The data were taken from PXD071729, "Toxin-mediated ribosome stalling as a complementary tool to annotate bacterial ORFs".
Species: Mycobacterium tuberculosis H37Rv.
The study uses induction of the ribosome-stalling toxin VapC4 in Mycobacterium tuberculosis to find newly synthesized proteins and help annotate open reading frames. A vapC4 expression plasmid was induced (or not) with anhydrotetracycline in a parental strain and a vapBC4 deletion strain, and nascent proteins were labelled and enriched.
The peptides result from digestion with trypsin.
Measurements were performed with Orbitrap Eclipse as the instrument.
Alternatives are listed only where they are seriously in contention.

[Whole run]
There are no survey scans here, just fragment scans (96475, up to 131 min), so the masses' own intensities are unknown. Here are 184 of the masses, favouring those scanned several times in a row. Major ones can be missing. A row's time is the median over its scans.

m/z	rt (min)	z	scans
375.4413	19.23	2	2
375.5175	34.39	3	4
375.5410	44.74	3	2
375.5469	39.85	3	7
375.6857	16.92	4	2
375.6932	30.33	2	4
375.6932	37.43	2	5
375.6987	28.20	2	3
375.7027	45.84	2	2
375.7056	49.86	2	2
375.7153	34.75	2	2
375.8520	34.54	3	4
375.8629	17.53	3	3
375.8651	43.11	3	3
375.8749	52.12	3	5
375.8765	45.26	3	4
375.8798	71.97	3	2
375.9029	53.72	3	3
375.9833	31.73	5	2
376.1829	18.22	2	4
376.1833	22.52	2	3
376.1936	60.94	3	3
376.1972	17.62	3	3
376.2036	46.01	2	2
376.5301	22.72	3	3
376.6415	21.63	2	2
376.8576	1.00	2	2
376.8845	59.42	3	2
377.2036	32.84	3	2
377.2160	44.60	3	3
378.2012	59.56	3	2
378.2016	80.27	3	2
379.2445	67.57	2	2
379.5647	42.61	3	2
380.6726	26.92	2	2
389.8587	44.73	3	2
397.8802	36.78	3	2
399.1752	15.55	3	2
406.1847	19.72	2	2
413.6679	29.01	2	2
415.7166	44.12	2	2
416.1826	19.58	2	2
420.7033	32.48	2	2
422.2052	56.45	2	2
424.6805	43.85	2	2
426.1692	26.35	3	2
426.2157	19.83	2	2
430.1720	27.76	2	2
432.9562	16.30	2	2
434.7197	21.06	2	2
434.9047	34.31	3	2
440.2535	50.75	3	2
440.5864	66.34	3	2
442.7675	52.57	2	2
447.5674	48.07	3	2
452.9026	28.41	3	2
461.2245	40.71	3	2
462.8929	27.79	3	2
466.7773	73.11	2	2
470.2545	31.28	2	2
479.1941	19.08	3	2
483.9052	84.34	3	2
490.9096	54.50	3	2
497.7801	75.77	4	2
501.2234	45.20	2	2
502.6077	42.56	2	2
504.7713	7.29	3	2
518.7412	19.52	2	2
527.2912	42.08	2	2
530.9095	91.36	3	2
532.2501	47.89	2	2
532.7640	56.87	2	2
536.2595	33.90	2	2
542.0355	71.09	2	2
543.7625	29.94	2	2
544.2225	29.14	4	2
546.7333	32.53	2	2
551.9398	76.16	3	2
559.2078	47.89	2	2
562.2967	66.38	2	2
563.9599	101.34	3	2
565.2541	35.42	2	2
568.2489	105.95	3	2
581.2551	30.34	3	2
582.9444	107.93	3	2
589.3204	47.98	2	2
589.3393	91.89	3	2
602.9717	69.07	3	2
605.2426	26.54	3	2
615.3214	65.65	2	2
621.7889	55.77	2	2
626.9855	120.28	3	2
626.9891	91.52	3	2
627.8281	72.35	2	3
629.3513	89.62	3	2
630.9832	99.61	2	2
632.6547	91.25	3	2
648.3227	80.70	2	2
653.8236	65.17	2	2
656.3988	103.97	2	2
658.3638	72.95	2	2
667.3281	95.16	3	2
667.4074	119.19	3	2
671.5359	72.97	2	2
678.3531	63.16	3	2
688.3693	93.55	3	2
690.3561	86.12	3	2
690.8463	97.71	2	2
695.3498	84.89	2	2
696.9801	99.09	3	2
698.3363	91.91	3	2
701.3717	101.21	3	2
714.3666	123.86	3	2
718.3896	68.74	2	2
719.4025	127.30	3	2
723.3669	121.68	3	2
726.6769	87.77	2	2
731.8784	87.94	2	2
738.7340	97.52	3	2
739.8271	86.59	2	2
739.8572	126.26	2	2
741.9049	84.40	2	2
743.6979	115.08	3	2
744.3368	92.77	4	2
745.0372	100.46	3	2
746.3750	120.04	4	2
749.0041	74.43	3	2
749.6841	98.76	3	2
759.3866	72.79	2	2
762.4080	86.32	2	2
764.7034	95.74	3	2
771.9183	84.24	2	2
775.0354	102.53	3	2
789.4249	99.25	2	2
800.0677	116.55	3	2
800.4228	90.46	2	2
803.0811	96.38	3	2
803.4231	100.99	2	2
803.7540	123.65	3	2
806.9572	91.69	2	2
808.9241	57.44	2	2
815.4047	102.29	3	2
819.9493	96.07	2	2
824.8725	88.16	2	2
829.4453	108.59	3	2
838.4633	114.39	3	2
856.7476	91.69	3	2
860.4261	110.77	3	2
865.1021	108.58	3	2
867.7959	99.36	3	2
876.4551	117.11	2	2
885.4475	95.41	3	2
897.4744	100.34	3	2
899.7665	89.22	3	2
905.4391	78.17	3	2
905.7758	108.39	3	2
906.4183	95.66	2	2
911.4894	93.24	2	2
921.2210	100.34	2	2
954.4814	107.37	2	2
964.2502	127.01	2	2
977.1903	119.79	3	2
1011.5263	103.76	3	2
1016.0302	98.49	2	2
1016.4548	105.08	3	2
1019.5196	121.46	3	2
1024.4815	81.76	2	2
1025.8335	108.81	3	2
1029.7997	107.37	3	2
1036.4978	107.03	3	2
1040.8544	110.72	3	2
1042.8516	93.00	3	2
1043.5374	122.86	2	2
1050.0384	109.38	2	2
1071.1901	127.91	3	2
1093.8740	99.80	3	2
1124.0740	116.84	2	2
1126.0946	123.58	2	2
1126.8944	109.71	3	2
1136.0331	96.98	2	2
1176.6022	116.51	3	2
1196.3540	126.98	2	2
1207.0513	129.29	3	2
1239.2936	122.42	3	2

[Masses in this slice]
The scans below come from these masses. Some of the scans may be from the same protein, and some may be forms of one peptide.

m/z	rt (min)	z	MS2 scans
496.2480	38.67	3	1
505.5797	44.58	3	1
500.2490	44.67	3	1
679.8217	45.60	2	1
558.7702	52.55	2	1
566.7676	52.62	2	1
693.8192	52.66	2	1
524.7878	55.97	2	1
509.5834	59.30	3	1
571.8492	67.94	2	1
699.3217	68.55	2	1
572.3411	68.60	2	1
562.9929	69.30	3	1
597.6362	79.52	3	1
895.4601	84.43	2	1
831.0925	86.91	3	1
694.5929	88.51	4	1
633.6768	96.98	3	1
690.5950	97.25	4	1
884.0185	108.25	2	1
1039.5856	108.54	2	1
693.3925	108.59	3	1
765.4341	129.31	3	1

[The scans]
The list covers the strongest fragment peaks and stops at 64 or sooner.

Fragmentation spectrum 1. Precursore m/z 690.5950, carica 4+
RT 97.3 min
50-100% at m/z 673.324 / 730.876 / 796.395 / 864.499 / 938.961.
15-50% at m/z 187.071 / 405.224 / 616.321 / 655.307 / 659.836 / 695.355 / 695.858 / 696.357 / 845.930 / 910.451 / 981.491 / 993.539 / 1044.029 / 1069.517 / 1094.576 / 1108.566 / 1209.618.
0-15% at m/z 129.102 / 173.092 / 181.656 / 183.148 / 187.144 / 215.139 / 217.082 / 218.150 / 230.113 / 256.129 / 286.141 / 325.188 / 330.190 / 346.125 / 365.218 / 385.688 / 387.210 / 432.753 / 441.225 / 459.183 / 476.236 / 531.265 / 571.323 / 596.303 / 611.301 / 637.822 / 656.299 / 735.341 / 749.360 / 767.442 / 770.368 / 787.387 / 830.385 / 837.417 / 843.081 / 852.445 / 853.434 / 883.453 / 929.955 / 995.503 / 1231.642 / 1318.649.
What each peak is:
mz,ion
218.150,y2 +AK
476.236,y4 +EE
852.445,y7 +TFK
981.491,y8 +E
1094.576,y9 +I
1231.642,y10 +H
616.321,y10^2+
659.836,y11^2+ +S
695.355,y12^2+ +A
730.876,y13^2+ +A
796.395,y14^2+ +M
531.265,y14^3+
845.930,y15^2+ +V
910.451,y16^2+ +E
938.961,y17^2+ +G
995.503,y18^2+ +L
1044.029,y19^2+ +P
696.357,y19^3+
215.139,b2 +LT
770.368,b7
883.453,b8 +L
1069.517,b10 +GE
129.102,y1-H2O
787.387,y14-H2O^2+
837.417,y15-NH3^2+
929.955,y17-H2O^2+
325.188,b3-H2O
655.307,b6-H2O
187.144,a2
187.071,int GE
230.113,int TQ
286.141,int GEV
459.183,int QTND
695.858,y12^2+ isotope
Rank 1: LTQTNDPLGEVMAASHIETFKEEAK
Probability correct: 99%
Probably mixed in: ATTDEPFAALAFK [z=2] - b2 173.092, y3 365.218, y7 767.442, y8 864.499, y9 993.539, y10 1108.566, y11 1209.618

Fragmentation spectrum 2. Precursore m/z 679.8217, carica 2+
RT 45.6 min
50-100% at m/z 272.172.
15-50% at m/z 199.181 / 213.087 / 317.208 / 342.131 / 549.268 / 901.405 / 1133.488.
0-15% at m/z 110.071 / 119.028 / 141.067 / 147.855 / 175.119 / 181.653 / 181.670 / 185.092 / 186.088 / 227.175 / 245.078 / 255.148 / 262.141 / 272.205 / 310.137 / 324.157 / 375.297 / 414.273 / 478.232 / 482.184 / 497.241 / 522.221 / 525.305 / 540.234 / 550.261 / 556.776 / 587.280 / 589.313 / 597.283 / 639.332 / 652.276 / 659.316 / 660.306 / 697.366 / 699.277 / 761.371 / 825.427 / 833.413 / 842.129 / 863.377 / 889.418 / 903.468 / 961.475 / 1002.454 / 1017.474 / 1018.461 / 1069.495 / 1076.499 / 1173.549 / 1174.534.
What each peak is:
mz,ion
262.141,y2 +DK
549.268,y4 +PW[+3.9949]
833.413,y7 +GVQ
961.475,y9 +GA
1076.499,y10 +D
1173.549,y11 +P
587.280,y11^2+
186.088,b2 +AN
659.316,y5-H2O
660.306,y5-NH3
889.418,b10-H2O
255.148,a3
Rank 1: ANPDGAGVQPW[+3.9949]DK
Probability correct: 90%

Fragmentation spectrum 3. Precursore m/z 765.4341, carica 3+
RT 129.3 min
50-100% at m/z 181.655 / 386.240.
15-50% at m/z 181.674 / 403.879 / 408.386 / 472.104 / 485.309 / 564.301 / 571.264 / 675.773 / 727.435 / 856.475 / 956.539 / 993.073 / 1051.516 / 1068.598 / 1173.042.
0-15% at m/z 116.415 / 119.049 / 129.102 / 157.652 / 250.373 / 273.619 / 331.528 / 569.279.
What each peak is:
mz,ion
386.240,y4
485.309,y5 +V
727.435,y7 +EL
856.475,y8 +E
1068.598,b10
129.102,y1-H2O
Rank 1: AKEIGLVDELVATVEELVPAAK
Probability correct: 60%

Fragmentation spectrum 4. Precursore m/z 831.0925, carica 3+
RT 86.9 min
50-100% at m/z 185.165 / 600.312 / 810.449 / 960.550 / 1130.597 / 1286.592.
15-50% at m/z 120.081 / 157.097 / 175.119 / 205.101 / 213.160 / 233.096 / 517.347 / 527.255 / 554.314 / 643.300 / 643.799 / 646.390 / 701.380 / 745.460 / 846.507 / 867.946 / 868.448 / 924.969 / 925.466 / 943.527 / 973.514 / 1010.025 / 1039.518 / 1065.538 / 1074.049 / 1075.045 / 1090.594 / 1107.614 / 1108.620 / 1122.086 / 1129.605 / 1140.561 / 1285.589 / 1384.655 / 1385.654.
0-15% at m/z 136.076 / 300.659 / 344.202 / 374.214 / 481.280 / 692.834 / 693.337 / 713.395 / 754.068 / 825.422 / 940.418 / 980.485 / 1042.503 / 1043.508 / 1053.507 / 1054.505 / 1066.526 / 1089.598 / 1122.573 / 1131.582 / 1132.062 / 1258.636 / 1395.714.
What each peak is:
mz,ion
175.119,y1 +R
517.347,y4 +TIK
646.390,y5 +E
745.460,y6 +V
846.507,y7 +T
960.550,y8 +N
1107.614,y9 +F
554.314,y9^2+
233.096,b2 +TM
701.380,b6
1042.503,b9 +PED
1285.589,b12 +AGD
643.300,b12^2+
1384.655,b13 +V
692.834,b13^2+
943.527,y8-NH3
1090.594,y9-NH3
205.101,a2
825.422,prec-NH3^3+
120.081,imm. F
693.337,b13^2+ isotope
1043.508,b9 isotope
1108.620,y9 isotope
1286.592,b12 isotope
1385.654,b13 isotope
Rank 1: TMIQARPEDAGDVFNTVETIKR
Probability correct: 99%

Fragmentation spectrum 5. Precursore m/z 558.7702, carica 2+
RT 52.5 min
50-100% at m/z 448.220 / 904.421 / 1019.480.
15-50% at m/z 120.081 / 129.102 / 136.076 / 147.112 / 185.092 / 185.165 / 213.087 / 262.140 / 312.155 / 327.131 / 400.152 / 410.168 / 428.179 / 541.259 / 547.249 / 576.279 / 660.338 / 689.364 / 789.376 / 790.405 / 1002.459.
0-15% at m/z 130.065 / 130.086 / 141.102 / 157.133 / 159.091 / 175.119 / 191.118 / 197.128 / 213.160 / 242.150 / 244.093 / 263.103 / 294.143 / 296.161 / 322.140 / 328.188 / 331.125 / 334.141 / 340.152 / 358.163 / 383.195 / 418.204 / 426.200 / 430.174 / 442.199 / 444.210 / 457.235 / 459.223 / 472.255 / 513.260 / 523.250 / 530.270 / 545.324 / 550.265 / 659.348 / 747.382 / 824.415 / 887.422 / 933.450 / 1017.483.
What each peak is:
mz,ion
147.112,y1 +K
262.140,y2 +D
448.220,y3 +W
576.279,y4 +Q
689.364,y5 +I
790.405,y6 +T
1019.480,y8 +DN
213.087,b2 +PD
327.131,b3 +N
428.179,b4 +T
541.259,b5 +I
129.102,y1-H2O
130.086,y1-NH3
887.422,y7-NH3
1002.459,y8-NH3
410.168,b4-H2O
523.250,b5-H2O
185.092,a2
242.150,int IQ
331.125,int DNT
430.174,int QWD
444.210,int DNTI
159.091,imm. W
Rank 1: PDNTIQWDK
Probability correct: 99%
Probably mixed in: VLDELEGEGR [z=2] - y1 175.119, b2 213.160, b3 328.188, y4 418.204, y5 547.249, y7 789.376, y9 1017.483

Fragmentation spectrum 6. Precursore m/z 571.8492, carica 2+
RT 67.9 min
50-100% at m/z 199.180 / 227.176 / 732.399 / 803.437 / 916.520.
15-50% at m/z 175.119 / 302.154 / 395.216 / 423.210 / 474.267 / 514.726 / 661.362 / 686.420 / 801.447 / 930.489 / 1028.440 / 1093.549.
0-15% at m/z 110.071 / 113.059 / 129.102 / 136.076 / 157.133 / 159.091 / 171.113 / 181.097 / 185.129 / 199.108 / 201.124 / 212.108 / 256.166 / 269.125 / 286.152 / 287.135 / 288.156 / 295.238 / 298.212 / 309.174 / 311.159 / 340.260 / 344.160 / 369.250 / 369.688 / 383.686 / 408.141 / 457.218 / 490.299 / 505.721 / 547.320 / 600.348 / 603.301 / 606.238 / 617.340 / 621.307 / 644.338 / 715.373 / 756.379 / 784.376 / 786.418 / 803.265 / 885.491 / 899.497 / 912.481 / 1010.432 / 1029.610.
What each peak is:
mz,ion
175.119,y1 +R
490.299,y4 +TLT
547.320,y5 +G
661.362,y6 +N
732.399,y7 +A
803.437,y8 +A
916.520,y9 +I
1029.610,y10 +L
227.176,b2 +IL
340.260,b3 +I
644.338,y6-NH3
715.373,y7-NH3
786.418,y8-NH3
899.497,y9-NH3
199.180,a2
157.133,int IA-CO
185.129,int IA
256.166,int IAA
298.212,int LIA
369.250,int LIAA
Rank 1: ILIAANGTLTR
Probability correct: 99%
Probably mixed in: REHPTYEDIVGLER [z=3] - b2 286.152, b3 423.210, y4 474.267, b5 621.307, y6 686.420, b6 784.376, y7 801.447, y8 930.489, b8 1028.440, y9 1093.549

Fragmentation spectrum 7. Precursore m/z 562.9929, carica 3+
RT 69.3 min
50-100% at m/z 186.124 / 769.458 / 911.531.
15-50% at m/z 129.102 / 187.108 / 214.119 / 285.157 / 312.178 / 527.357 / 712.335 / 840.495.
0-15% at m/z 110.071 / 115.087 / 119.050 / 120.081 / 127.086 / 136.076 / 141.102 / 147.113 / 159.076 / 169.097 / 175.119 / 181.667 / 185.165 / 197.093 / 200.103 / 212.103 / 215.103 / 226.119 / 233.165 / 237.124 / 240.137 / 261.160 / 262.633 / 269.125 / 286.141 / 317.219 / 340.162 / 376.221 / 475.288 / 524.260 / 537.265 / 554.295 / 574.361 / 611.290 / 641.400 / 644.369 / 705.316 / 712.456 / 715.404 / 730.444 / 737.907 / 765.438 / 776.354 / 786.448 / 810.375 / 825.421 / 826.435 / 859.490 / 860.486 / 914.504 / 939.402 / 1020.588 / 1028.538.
What each peak is:
mz,ion
147.113,y1 +K
376.221,y4 +ASA
475.288,y5 +V
574.361,y6 +V
730.444,y8 +GV
737.907,y15^2+
129.102,y1-H2O
185.165,a2
Rank 1: LVAEKDSITGVVVASAK
Probability correct: 90%
Probably mixed in: LKNPMNYLTSPDHR [z=3] - y1 175.119, y2 312.178, y4 524.260, y5 611.290, y6 712.335, y7 825.421

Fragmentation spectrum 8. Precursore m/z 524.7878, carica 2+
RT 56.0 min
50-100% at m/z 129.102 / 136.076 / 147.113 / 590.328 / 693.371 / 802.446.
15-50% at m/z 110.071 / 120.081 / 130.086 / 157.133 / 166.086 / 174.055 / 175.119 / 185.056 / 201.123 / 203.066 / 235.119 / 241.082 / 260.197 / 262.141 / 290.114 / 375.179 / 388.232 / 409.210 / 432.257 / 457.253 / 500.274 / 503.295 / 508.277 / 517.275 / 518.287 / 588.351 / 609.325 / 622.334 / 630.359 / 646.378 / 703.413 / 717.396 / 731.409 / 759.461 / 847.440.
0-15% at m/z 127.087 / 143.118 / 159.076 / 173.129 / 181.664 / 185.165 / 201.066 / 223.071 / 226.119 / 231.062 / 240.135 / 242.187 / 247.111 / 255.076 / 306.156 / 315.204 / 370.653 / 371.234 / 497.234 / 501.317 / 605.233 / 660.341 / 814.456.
What each peak is:
mz,ion
147.113,y1 +K
260.197,y2 +L
518.287,y4 +EE
646.378,y5 +K
759.461,y6 +I
290.114,b2 +AW[+31.9898]
660.341,b5 +IKE
129.102,y1-H2O
130.086,y1-NH3
242.187,y2-H2O
371.234,y3-H2O
500.274,y4-H2O
Rank 1: AW[+31.9898]IKEELK
Probability correct: 90%

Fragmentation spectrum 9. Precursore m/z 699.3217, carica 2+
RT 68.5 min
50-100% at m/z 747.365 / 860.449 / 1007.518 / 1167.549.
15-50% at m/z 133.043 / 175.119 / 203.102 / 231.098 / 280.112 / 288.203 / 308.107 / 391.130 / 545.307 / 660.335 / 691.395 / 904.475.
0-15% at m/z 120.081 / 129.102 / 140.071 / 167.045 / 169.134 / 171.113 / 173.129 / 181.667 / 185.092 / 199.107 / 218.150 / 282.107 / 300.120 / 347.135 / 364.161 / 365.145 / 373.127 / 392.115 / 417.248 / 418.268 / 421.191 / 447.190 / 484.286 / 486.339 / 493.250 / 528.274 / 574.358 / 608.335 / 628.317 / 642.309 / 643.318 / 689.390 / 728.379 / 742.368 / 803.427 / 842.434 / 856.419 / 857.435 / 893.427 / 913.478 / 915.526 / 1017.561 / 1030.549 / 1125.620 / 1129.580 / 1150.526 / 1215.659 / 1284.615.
What each peak is:
mz,ion
175.119,y1 +R
288.203,y2 +I
417.248,y3 +E
545.307,y4 +Q
660.335,y5 +D
747.365,y6 +S
860.449,y7 +L
1007.518,y8 +F
1167.549,y9 +C[+57.0215]
231.098,b2 +TE
391.130,b3 +C[+57.0215]
528.274,y4-NH3
842.434,y7-H2O
1150.526,y9-NH3
203.102,a2
280.112,int C[+57.0215]F-CO
308.107,int C[+57.0215]F
421.191,int C[+57.0215]FL
120.081,imm. F
133.043,imm. C(cam)
Rank 1: TEC[+57.0215]FLSDQEIR
Probability correct: 99%
Probably mixed in: RLVDVSQDVIVR [z=2] - b4 484.286, y4 486.339, b8 913.478, y8 915.526, y9 1030.549

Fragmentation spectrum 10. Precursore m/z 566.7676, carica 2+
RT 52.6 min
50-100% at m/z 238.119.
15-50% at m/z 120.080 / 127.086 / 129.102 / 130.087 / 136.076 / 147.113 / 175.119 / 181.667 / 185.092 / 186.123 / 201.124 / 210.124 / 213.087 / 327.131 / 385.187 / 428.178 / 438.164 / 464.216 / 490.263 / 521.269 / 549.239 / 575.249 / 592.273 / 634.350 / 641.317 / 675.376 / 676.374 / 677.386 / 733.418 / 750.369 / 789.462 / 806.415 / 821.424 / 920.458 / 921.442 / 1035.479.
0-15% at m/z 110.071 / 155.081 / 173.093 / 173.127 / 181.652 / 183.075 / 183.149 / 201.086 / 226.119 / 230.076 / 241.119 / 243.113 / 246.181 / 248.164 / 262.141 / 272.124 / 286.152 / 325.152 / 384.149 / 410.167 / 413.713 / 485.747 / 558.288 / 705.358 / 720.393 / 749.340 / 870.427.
Relative to scan 5, the neutral mass is about 15.99 Da heavier. The peaks in common include that scan's b2, b3, b4, y1 and y2. Moved by the same mass: that scan's y3 to 464.216, y4 to 592.273, y5 to 705.358, y6 to 806.415, y8 to 1035.479.
What each peak is:
mz,ion
147.113,y1 +K
262.141,y2 +D
464.216,y3 +W[+15.9949]
592.273,y4 +Q
705.358,y5 +I
806.415,y6 +T
920.458,y7 +N
1035.479,y8 +D
213.087,b2 +PD
327.131,b3 +N
428.178,b4 +T
129.102,y1-H2O
130.087,y1-NH3
575.249,y4-NH3
410.167,b4-H2O
185.092,a2
Rank 1: PDNTIQW[+15.9949]DK
Probability correct: 90%

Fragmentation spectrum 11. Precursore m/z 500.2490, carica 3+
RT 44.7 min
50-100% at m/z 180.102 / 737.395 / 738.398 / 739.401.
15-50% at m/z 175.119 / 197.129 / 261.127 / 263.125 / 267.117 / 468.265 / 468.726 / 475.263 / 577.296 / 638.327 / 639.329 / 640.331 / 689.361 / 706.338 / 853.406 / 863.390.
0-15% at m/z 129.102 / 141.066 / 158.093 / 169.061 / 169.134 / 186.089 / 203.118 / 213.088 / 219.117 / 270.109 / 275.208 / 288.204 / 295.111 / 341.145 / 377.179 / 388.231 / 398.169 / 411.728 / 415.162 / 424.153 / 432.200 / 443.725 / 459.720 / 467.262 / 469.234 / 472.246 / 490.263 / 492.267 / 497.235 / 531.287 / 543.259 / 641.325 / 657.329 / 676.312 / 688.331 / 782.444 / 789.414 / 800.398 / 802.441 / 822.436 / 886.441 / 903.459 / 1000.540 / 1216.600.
What each peak is:
mz,ion
275.208,y2 +KK
689.361,y5 +PW[+15.9949]D
1216.600,y11
657.329,y12^2+ +P
186.089,b2 +AN
398.169,b4 +PD
129.102,y1-H2O
800.398,y6-NH3
169.061,b2-NH3
158.093,a2
Rank 1: ANPDGAGVQPW[+15.9949]DKK
Probability correct: 40%

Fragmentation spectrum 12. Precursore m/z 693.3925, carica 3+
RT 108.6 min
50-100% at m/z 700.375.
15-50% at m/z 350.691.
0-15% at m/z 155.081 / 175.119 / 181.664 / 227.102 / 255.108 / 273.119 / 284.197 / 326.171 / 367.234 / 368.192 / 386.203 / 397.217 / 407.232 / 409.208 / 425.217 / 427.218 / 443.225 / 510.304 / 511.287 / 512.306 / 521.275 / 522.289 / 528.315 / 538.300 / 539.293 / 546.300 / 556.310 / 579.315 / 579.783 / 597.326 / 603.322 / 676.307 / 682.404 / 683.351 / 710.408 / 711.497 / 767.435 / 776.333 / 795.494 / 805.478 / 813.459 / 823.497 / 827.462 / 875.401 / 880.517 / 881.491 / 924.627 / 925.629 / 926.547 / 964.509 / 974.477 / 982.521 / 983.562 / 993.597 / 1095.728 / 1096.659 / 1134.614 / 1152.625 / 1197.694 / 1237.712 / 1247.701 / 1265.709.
What each peak is:
mz,ion
175.119,y1 +R
546.300,y6
603.322,y7 +G
700.375,y8 +P
350.691,y8^2+
813.459,y9 +L
407.232,y9^2+
926.547,y10 +L
983.562,y11 +G
1197.694,y13 +TL
273.119,b3 +GSQ
386.203,b4 +L
443.225,b5 +G
556.310,b6 +L
982.521,b10
1152.625,b12 +LG
1265.709,b13 +L
683.351,y8-NH3
255.108,b3-H2O
368.192,b4-H2O
425.217,b5-H2O
538.300,b6-H2O
964.509,b10-H2O
1134.614,b12-H2O
1247.701,b13-H2O
528.315,a6
1237.712,a13
155.081,int PG
227.102,int PE
284.197,int LGL
326.171,int PEV
427.218,int PEVT
597.326,int PEVTLG
Rank 1: GSQLGLPEVTLGLLPGGGGVTR
Probability correct: 99%

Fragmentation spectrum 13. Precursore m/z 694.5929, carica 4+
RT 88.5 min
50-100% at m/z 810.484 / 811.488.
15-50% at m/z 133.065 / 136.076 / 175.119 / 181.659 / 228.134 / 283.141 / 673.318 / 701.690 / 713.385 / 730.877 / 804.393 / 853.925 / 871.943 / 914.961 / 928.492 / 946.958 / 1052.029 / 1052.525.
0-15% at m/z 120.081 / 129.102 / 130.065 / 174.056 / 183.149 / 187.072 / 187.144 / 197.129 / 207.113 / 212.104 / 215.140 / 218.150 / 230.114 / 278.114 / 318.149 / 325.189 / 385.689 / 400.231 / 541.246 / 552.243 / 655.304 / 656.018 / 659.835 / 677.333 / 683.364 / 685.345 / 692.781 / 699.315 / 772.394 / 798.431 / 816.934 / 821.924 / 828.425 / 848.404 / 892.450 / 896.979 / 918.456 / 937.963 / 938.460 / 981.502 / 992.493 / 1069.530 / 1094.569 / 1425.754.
Relative to scan 1, this peptide measures about 15.99 Da heavier. Shared peaks include that scan's b2, b10, y2, y8, y9, y11^2+ and y13^2+. Shifted by that mass, divided by the ion's charge: scan 1's y14^2+ to 804.393, y15^2+ to 853.925, y16^2+ to 918.456, y17^2+ to 946.958, y19^2+ to 1052.029.
What each peak is:
mz,ion
218.150,y2 +AK
981.502,y8
1094.569,y9 +I
659.835,y11^2+ +SH
730.877,y13^2+ +AA
804.393,y14^2+ +M[+15.9949]
853.925,y15^2+ +V
918.456,y16^2+ +E
946.958,y17^2+ +G
1052.029,y19^2+ +PL
701.690,y19^3+
215.140,b2 +LT
673.318,b6
1069.530,b10
129.102,y1-H2O
772.394,y14-CH4SO^2+
821.924,y15-CH4SO^2+
914.961,y17-CH4SO^2+
937.963,y17-H2O^2+
938.460,y17-NH3^2+
197.129,b2-H2O
325.189,b3-H2O
655.304,b6-H2O
187.144,a2
212.104,int AAS-H2O
230.114,int AAS
318.149,int VM[+15.9949]A
120.081,imm. F
1052.525,y19^2+ isotope
Rank 1: LTQTNDPLGEVM[+15.9949]AASHIETFKEEAK
Probability correct: 90%

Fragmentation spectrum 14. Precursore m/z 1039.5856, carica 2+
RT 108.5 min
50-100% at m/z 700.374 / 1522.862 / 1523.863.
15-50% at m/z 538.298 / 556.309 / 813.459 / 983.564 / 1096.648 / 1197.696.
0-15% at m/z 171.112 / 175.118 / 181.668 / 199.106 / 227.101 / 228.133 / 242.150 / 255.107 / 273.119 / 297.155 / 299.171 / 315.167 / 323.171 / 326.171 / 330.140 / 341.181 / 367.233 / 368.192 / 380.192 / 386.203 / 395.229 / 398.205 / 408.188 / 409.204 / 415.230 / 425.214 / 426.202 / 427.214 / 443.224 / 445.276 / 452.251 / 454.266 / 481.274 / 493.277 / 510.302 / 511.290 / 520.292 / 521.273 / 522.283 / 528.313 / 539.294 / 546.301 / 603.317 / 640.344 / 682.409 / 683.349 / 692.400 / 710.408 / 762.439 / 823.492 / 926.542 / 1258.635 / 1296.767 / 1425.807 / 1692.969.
Same neutral mass as scan 12, in a different charge state and at about the same time. Shared peaks include scan 12's y1, y6, y7, y8, y9, y10, y11 and y13.
What each peak is:
mz,ion
175.118,y1 +R
546.301,y6
603.317,y7 +G
700.374,y8 +P
813.459,y9 +L
926.542,y10 +L
983.564,y11 +G
1096.648,y12 +L
1197.696,y13 +T
1296.767,y14 +V
1425.807,y15 +E
1522.862,y16 +P
1692.969,y18 +GL
273.119,b3 +GSQ
386.203,b4 +L
443.224,b5 +G
556.309,b6 +L
415.230,y4-NH3
683.349,y8-NH3
255.107,b3-H2O
368.192,b4-H2O
425.214,b5-H2O
426.202,b5-NH3
538.298,b6-H2O
528.313,a6
171.112,int LG
199.106,int PE-CO
227.101,int PE
242.150,int QL
299.171,int QLG
315.167,int GGVT
326.171,int PEV
1523.863,y16 isotope
Rank 1: GSQLGLPEVTLGLLPGGGGVTR
Probability correct: 99%

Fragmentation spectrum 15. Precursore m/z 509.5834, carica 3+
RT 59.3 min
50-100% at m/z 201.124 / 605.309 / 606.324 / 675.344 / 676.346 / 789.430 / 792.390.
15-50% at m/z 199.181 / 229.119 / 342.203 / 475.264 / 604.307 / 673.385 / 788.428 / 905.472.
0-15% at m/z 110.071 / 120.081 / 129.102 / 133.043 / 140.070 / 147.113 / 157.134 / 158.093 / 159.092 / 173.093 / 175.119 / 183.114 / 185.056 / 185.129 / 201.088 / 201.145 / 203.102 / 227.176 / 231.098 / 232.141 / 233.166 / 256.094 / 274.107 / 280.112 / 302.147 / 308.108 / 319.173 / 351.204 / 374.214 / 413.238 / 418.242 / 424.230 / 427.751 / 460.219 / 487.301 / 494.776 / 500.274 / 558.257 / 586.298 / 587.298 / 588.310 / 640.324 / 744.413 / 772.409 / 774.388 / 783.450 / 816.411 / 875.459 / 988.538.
What each peak is:
mz,ion
147.113,y1 +K
788.428,y6
875.459,y7 +S
988.538,y8 +L
494.776,y8^2+
231.098,b2 +TE
129.102,y1-H2O
203.102,a2
120.081,imm. F
133.043,imm. C(cam)
789.430,y6 isotope
Rank 1: TEC[+57.0215]FLSDQEIRK picked at isotope +1
Probability correct: 50%

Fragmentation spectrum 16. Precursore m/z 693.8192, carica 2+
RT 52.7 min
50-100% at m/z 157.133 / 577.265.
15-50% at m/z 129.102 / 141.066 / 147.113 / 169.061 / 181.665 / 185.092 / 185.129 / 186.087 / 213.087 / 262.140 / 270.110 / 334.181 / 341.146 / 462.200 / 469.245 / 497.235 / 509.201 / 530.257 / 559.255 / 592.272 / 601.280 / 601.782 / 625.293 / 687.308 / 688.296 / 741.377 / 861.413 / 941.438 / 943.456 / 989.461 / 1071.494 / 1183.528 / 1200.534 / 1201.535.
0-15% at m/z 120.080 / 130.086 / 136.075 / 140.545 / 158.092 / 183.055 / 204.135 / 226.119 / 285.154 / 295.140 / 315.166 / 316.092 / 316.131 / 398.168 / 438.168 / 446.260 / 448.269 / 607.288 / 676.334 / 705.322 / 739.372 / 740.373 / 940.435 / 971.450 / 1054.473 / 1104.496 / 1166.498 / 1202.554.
Against scan 2, the neutral mass is about 28.00 Da heavier. The peaks in common include that scan's b2 and y2. Moved by the same mass, divided by the ion's charge: that scan's y4 to 577.265, y7 to 861.413, y9 to 989.461, y10 to 1104.496, y11^2+ to 601.280.
What each peak is:
mz,ion
147.113,y1 +K
262.140,y2 +D
577.265,y4 +PW[+31.9898]
705.322,y5 +Q
861.413,y7 +GV
989.461,y9 +GA
1104.496,y10 +D
601.280,y11^2+ +P
186.087,b2 +AN
398.168,b4 +PD
129.102,y1-H2O
130.086,y1-NH3
462.200,y3-H2O
559.255,y4-H2O
687.308,y5-H2O
688.296,y5-NH3
971.450,y9-H2O
1183.528,y11-H2O
592.272,y11-H2O^2+
169.061,b2-NH3
438.168,b5-NH3
509.201,b6-NH3
158.092,a2
185.092,int PD-CO
213.087,int PD
226.119,int QP
270.110,int PDG
285.154,int GVQ
316.131,int PW[+31.9898]
341.146,int PDGA
497.235,int PDGAGV
601.782,y11^2+ isotope
Rank 1: ANPDGAGVQPW[+31.9898]DK
Probability correct: 90%

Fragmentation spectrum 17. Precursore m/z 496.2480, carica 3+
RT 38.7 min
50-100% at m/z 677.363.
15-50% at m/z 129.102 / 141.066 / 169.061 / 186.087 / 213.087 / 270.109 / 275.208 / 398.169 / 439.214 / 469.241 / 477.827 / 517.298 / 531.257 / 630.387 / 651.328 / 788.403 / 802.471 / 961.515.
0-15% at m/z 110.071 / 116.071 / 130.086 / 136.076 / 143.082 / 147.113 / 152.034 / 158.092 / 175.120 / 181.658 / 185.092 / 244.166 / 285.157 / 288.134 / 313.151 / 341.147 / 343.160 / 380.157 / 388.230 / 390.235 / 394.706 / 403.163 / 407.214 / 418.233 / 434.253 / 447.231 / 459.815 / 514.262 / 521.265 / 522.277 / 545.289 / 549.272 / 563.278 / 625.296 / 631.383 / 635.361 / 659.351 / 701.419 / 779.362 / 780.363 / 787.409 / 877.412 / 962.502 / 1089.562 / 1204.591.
Relative to scan 2, this peptide measures about 128.09 Da heavier. Recurring here: scan 2's b2. Moved by the same mass: that scan's y2 to 390.235 (y3 here), y4 to 677.363 (y5 here), y7 to 961.515 (y8 here), y9 to 1089.562 (y10 here), y10 to 1204.591 (y11 here).
What each peak is:
mz,ion
147.113,y1 +K
275.208,y2 +K
390.235,y3 +D
677.363,y5 +PW[+3.9949]
961.515,y8 +GVQ
1089.562,y10 +GA
545.289,y10^2+
1204.591,y11 +D
651.328,y12^2+ +P
186.087,b2 +AN
398.169,b4 +PD
129.102,y1-H2O
130.086,y1-NH3
563.278,y4-NH3
659.351,y5-H2O
787.409,y6-H2O
788.403,y6-NH3
394.706,y6-NH3^2+
169.061,b2-NH3
380.157,b4-H2O
158.092,a2
185.092,int PD-CO
213.087,int PD
270.109,int PDG
285.157,int GVQ
288.134,int PW[+3.9949]
341.147,int PDGA
403.163,int PW[+3.9949]D
531.257,int PW[+3.9949]DK
Rank 1: ANPDGAGVQPW[+3.9949]DKK
Probability correct: 90%

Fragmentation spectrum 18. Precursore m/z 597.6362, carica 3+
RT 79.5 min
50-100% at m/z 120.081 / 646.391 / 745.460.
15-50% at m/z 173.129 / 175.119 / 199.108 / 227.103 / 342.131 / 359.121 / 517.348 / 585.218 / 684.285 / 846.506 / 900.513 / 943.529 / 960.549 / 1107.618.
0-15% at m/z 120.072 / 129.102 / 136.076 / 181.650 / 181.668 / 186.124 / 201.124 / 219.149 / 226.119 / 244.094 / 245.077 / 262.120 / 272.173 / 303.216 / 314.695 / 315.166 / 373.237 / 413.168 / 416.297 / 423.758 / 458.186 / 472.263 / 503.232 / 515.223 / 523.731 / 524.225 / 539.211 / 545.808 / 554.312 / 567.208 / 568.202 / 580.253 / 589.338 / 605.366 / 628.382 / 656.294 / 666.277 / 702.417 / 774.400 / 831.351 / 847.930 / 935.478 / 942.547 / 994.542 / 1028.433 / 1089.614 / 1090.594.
Compared with scan 4, this peptide measures about 700.37 Da lighter. Recurring here: scan 4's y1, y4, y5, y6, y7, y8, y9 and y9^2+. Moved by the same mass: that scan's b9 to 342.131 (b3 here), b12 to 585.218 (b6 here), b13 to 684.285 (b7 here).
What each peak is:
mz,ion
175.119,y1 +R
303.216,y2 +K
416.297,y3 +I
517.348,y4 +T
646.391,y5 +E
745.460,y6 +V
373.237,y6^2+
846.506,y7 +T
423.758,y7^2+
960.549,y8 +N
1107.618,y9 +F
554.312,y9^2+
227.103,b2 +PE
342.131,b3 +D
413.168,b4 +A
585.218,b6 +GD
684.285,b7 +V
831.351,b8 +F
628.382,y5-H2O
314.695,y5-H2O^2+
942.547,y8-H2O
943.529,y8-NH3
472.263,y8-NH3^2+
1089.614,y9-H2O
1090.594,y9-NH3
567.208,b6-H2O
666.277,b7-H2O
1028.433,b10-H2O
199.108,a2
656.294,a7
173.129,int TV-CO
201.124,int TV
244.094,int DAG
245.077,int ED
262.120,int FN
315.166,int NTV
359.121,int DAGD
120.081,imm. F
Rank 1: PEDAGDVFNTVETIKR
Probability correct: 99%

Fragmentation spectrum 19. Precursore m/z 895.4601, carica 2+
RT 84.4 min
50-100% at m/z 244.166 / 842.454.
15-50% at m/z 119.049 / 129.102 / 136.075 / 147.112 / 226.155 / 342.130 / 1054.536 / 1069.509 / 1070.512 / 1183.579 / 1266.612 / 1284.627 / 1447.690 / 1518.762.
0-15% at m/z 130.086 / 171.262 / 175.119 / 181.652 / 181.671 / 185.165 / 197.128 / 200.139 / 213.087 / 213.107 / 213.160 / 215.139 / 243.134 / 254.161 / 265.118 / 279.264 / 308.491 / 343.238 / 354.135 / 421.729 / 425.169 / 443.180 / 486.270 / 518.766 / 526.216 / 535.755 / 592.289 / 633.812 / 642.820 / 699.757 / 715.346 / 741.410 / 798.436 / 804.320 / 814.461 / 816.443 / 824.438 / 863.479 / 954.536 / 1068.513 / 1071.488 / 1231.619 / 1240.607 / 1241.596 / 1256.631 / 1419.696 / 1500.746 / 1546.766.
What each peak is: nothing assigned
Rank 1: no reliable match

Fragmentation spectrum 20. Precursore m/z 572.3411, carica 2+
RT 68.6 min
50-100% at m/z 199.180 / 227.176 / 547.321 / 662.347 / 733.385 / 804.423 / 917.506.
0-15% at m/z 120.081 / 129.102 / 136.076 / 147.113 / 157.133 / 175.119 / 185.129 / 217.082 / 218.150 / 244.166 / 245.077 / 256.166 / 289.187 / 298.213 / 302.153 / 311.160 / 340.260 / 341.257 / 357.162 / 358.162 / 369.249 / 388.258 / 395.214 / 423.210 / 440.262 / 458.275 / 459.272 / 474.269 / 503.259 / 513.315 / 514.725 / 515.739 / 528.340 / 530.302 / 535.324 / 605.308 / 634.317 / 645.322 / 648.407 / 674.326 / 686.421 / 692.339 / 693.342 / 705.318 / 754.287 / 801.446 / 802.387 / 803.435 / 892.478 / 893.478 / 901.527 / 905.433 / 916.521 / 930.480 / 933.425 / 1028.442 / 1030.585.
Against scan 6, the neutral mass is about 0.98 Da heavier. Recurring here: that scan's b2, b3, y1 and y5. Moved by the same mass: that scan's y6 to 662.347, y7 to 733.385, y8 to 804.423, y9 to 917.506, y10 to 1030.585.
What each peak is:
mz,ion
175.119,y1 +R
547.321,y5
662.347,y6 +N[+0.9840]
733.385,y7 +A
804.423,y8 +A
917.506,y9 +I
1030.585,y10 +L
227.176,b2 +IL
340.260,b3 +I
645.322,y6-NH3
199.180,a2
157.133,int IA-CO
185.129,int IA
256.166,int IAA
298.213,int LIA
369.249,int LIAA
Rank 1: ILIAAN[+0.9840]GTLTR
Probability correct: 99%

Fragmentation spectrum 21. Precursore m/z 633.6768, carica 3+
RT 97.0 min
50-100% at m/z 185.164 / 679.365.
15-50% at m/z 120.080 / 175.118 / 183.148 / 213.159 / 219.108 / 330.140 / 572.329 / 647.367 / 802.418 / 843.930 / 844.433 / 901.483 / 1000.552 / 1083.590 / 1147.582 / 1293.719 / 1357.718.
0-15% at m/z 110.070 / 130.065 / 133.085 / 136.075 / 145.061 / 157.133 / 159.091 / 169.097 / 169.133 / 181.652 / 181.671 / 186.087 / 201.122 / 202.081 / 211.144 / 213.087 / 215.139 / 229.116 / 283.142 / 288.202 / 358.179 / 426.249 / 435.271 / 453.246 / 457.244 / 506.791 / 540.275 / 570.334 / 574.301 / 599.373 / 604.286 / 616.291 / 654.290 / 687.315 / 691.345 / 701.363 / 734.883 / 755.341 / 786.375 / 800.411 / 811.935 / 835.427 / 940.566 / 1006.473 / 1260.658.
What each peak is:
mz,ion
175.118,y1 +R
288.202,y2 +L
435.271,y3 +F
572.329,y4 +H
701.363,y5 +E
802.418,y6 +T
901.483,y7 +V
1000.552,y8 +V
1147.582,y9 +M[+15.9949]
574.301,y9^2+
1260.658,y10 +I
1357.718,y11 +P
679.365,y11^2+
800.411,y14^2+ +GGQ
843.930,y15^2+ +S
213.159,b2 +VI
1083.590,y9-CH4SO
1293.719,y11-CH4SO
647.367,y11-CH4SO^2+
734.883,y12-NH3^2+
811.935,y15-CH4SO^2+
835.427,y15-NH3^2+
185.164,a2
145.061,int SG
183.148,int PI-CO
186.087,int GQ
201.122,int IS
202.081,int SGG
211.144,int PI
330.140,int SGGQ
358.179,int PIM[+15.9949]
457.244,int PIM[+15.9949]V
110.070,imm. H
120.080,imm. F
844.433,y15^2+ isotope
Rank 1: VISGGQPIM[+15.9949]VVTEHFLR
Probability correct: 99%

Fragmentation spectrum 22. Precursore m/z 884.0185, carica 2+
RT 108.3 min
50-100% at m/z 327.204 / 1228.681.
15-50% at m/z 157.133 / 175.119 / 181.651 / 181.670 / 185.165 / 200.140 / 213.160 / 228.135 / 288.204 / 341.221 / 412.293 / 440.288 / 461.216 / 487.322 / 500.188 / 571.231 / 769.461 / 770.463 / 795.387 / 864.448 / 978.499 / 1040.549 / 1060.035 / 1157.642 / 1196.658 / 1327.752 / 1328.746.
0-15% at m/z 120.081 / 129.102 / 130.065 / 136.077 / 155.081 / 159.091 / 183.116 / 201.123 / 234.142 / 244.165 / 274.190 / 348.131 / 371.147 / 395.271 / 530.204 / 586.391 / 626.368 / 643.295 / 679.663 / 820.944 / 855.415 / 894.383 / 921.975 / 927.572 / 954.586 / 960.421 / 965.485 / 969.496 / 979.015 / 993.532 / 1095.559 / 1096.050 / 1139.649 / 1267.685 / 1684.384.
What each peak is:
mz,ion
487.322,y4
586.391,y5 +V
1157.642,y10
1228.681,y11 +A
1327.752,y12 +V
213.160,b2 +VL
327.204,b3 +N
440.288,b4 +I
969.496,b9
129.102,y1-H2O
185.165,a2
412.293,a4
341.221,int LNI
1328.746,y12 isotope
Rank 1: VLNIVADDEVIVQIVK
Probability correct: 99%

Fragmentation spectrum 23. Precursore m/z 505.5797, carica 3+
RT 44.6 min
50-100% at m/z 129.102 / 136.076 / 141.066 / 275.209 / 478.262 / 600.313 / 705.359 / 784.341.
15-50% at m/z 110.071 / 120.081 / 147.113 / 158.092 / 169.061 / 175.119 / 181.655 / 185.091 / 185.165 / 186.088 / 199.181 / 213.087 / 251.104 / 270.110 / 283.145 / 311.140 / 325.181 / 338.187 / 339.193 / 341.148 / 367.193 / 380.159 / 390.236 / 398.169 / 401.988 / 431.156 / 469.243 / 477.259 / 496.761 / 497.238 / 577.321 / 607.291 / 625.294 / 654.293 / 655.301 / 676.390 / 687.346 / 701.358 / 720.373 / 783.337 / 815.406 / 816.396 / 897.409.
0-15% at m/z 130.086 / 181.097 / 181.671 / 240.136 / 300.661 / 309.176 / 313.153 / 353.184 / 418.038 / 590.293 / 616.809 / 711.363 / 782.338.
Relative to scan 16, this peptide measures about 128.09 Da heavier. Shared peaks include that scan's b2, b4 and y1. Shifted by that mass: scan 16's y2 to 390.236 (y3 here), y4 to 705.359 (y5 here).
What each peak is:
mz,ion
147.113,y1 +K
275.209,y2 +K
390.236,y3 +D
705.359,y5 +PW[+31.9898]
353.184,y5^2+
616.809,y11^2+
186.088,b2 +AN
283.145,b3 +P
398.169,b4 +D
129.102,y1-H2O
130.086,y1-NH3
590.293,y4-H2O
687.346,y5-H2O
815.406,y6-H2O
816.396,y6-NH3
169.061,b2-NH3
380.159,b4-H2O
158.092,a2
270.110,int PDG
341.148,int PDGA
431.156,int PW[+31.9898]D
497.238,int PDGAGV
Rank 1: ANPDGAGVQPW[+31.9898]DKK
Probability correct: 90%

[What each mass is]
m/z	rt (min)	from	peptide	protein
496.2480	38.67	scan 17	ANPDGAGVQPW[+3.9949]DKK	fadB
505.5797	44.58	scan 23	ANPDGAGVQPW[+31.9898]DKK	fadB
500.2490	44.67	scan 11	ANPDGAGVQPW[+15.9949]DKK (only a guess)	fadB, if the peptide is right
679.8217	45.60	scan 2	ANPDGAGVQPW[+3.9949]DK	fadB
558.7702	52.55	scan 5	PDNTIQWDK	fadB
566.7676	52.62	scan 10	PDNTIQW[+15.9949]DK	fadB
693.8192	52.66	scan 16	ANPDGAGVQPW[+31.9898]DK	fadB
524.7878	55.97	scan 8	AW[+31.9898]IKEELK	fadB
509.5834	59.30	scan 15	TEC[+57.0215]FLSDQEIRK picked at isotope +1 (uncertain)	Rv2949c, if the peptide is right
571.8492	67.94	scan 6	ILIAANGTLTR	Rv2949c
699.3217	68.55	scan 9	TEC[+57.0215]FLSDQEIR	Rv2949c
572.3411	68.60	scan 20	ILIAAN[+0.9840]GTLTR	Rv2949c
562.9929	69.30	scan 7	LVAEKDSITGVVVASAK	fadB
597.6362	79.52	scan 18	PEDAGDVFNTVETIKR	fadB
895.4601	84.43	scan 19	no label	-
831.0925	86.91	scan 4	TMIQARPEDAGDVFNTVETIKR	fadB
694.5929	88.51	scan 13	LTQTNDPLGEVM[+15.9949]AASHIETFKEEAK	Rv2949c
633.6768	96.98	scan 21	VISGGQPIM[+15.9949]VVTEHFLR	Rv2949c
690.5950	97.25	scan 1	LTQTNDPLGEVMAASHIETFKEEAK	Rv2949c
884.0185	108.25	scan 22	VLNIVADDEVIVQIVK	Rv2949c
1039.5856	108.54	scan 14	GSQLGLPEVTLGLLPGGGGVTR	fadB
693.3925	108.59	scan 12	GSQLGLPEVTLGLLPGGGGVTR	fadB
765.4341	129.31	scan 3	AKEIGLVDELVATVEELVPAAK (uncertain)	fadB, if the peptide is right

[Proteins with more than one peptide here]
- Scans 1, 6, 9, 13, 20, 21 and 22: 5 peptides of Chorismate pyruvate-lyase (Rv2949c, P9WIC5). These scans cover residues 2-12, 20-46, 106-130 and 159-175 of its 199 residues. Scan 15 may belong here too.
- Scans 2, 4, 5, 7, 8, 10, 12, 14, 16, 17, 18 and 23: 8 peptides of Probable fatty oxidation protein FadB (fadB, O53872). These scans cover residues 2-10, 45-61, 72-93, 134-155 and 203-224 of its 720 residues. Scans 3 and 11 may belong here too.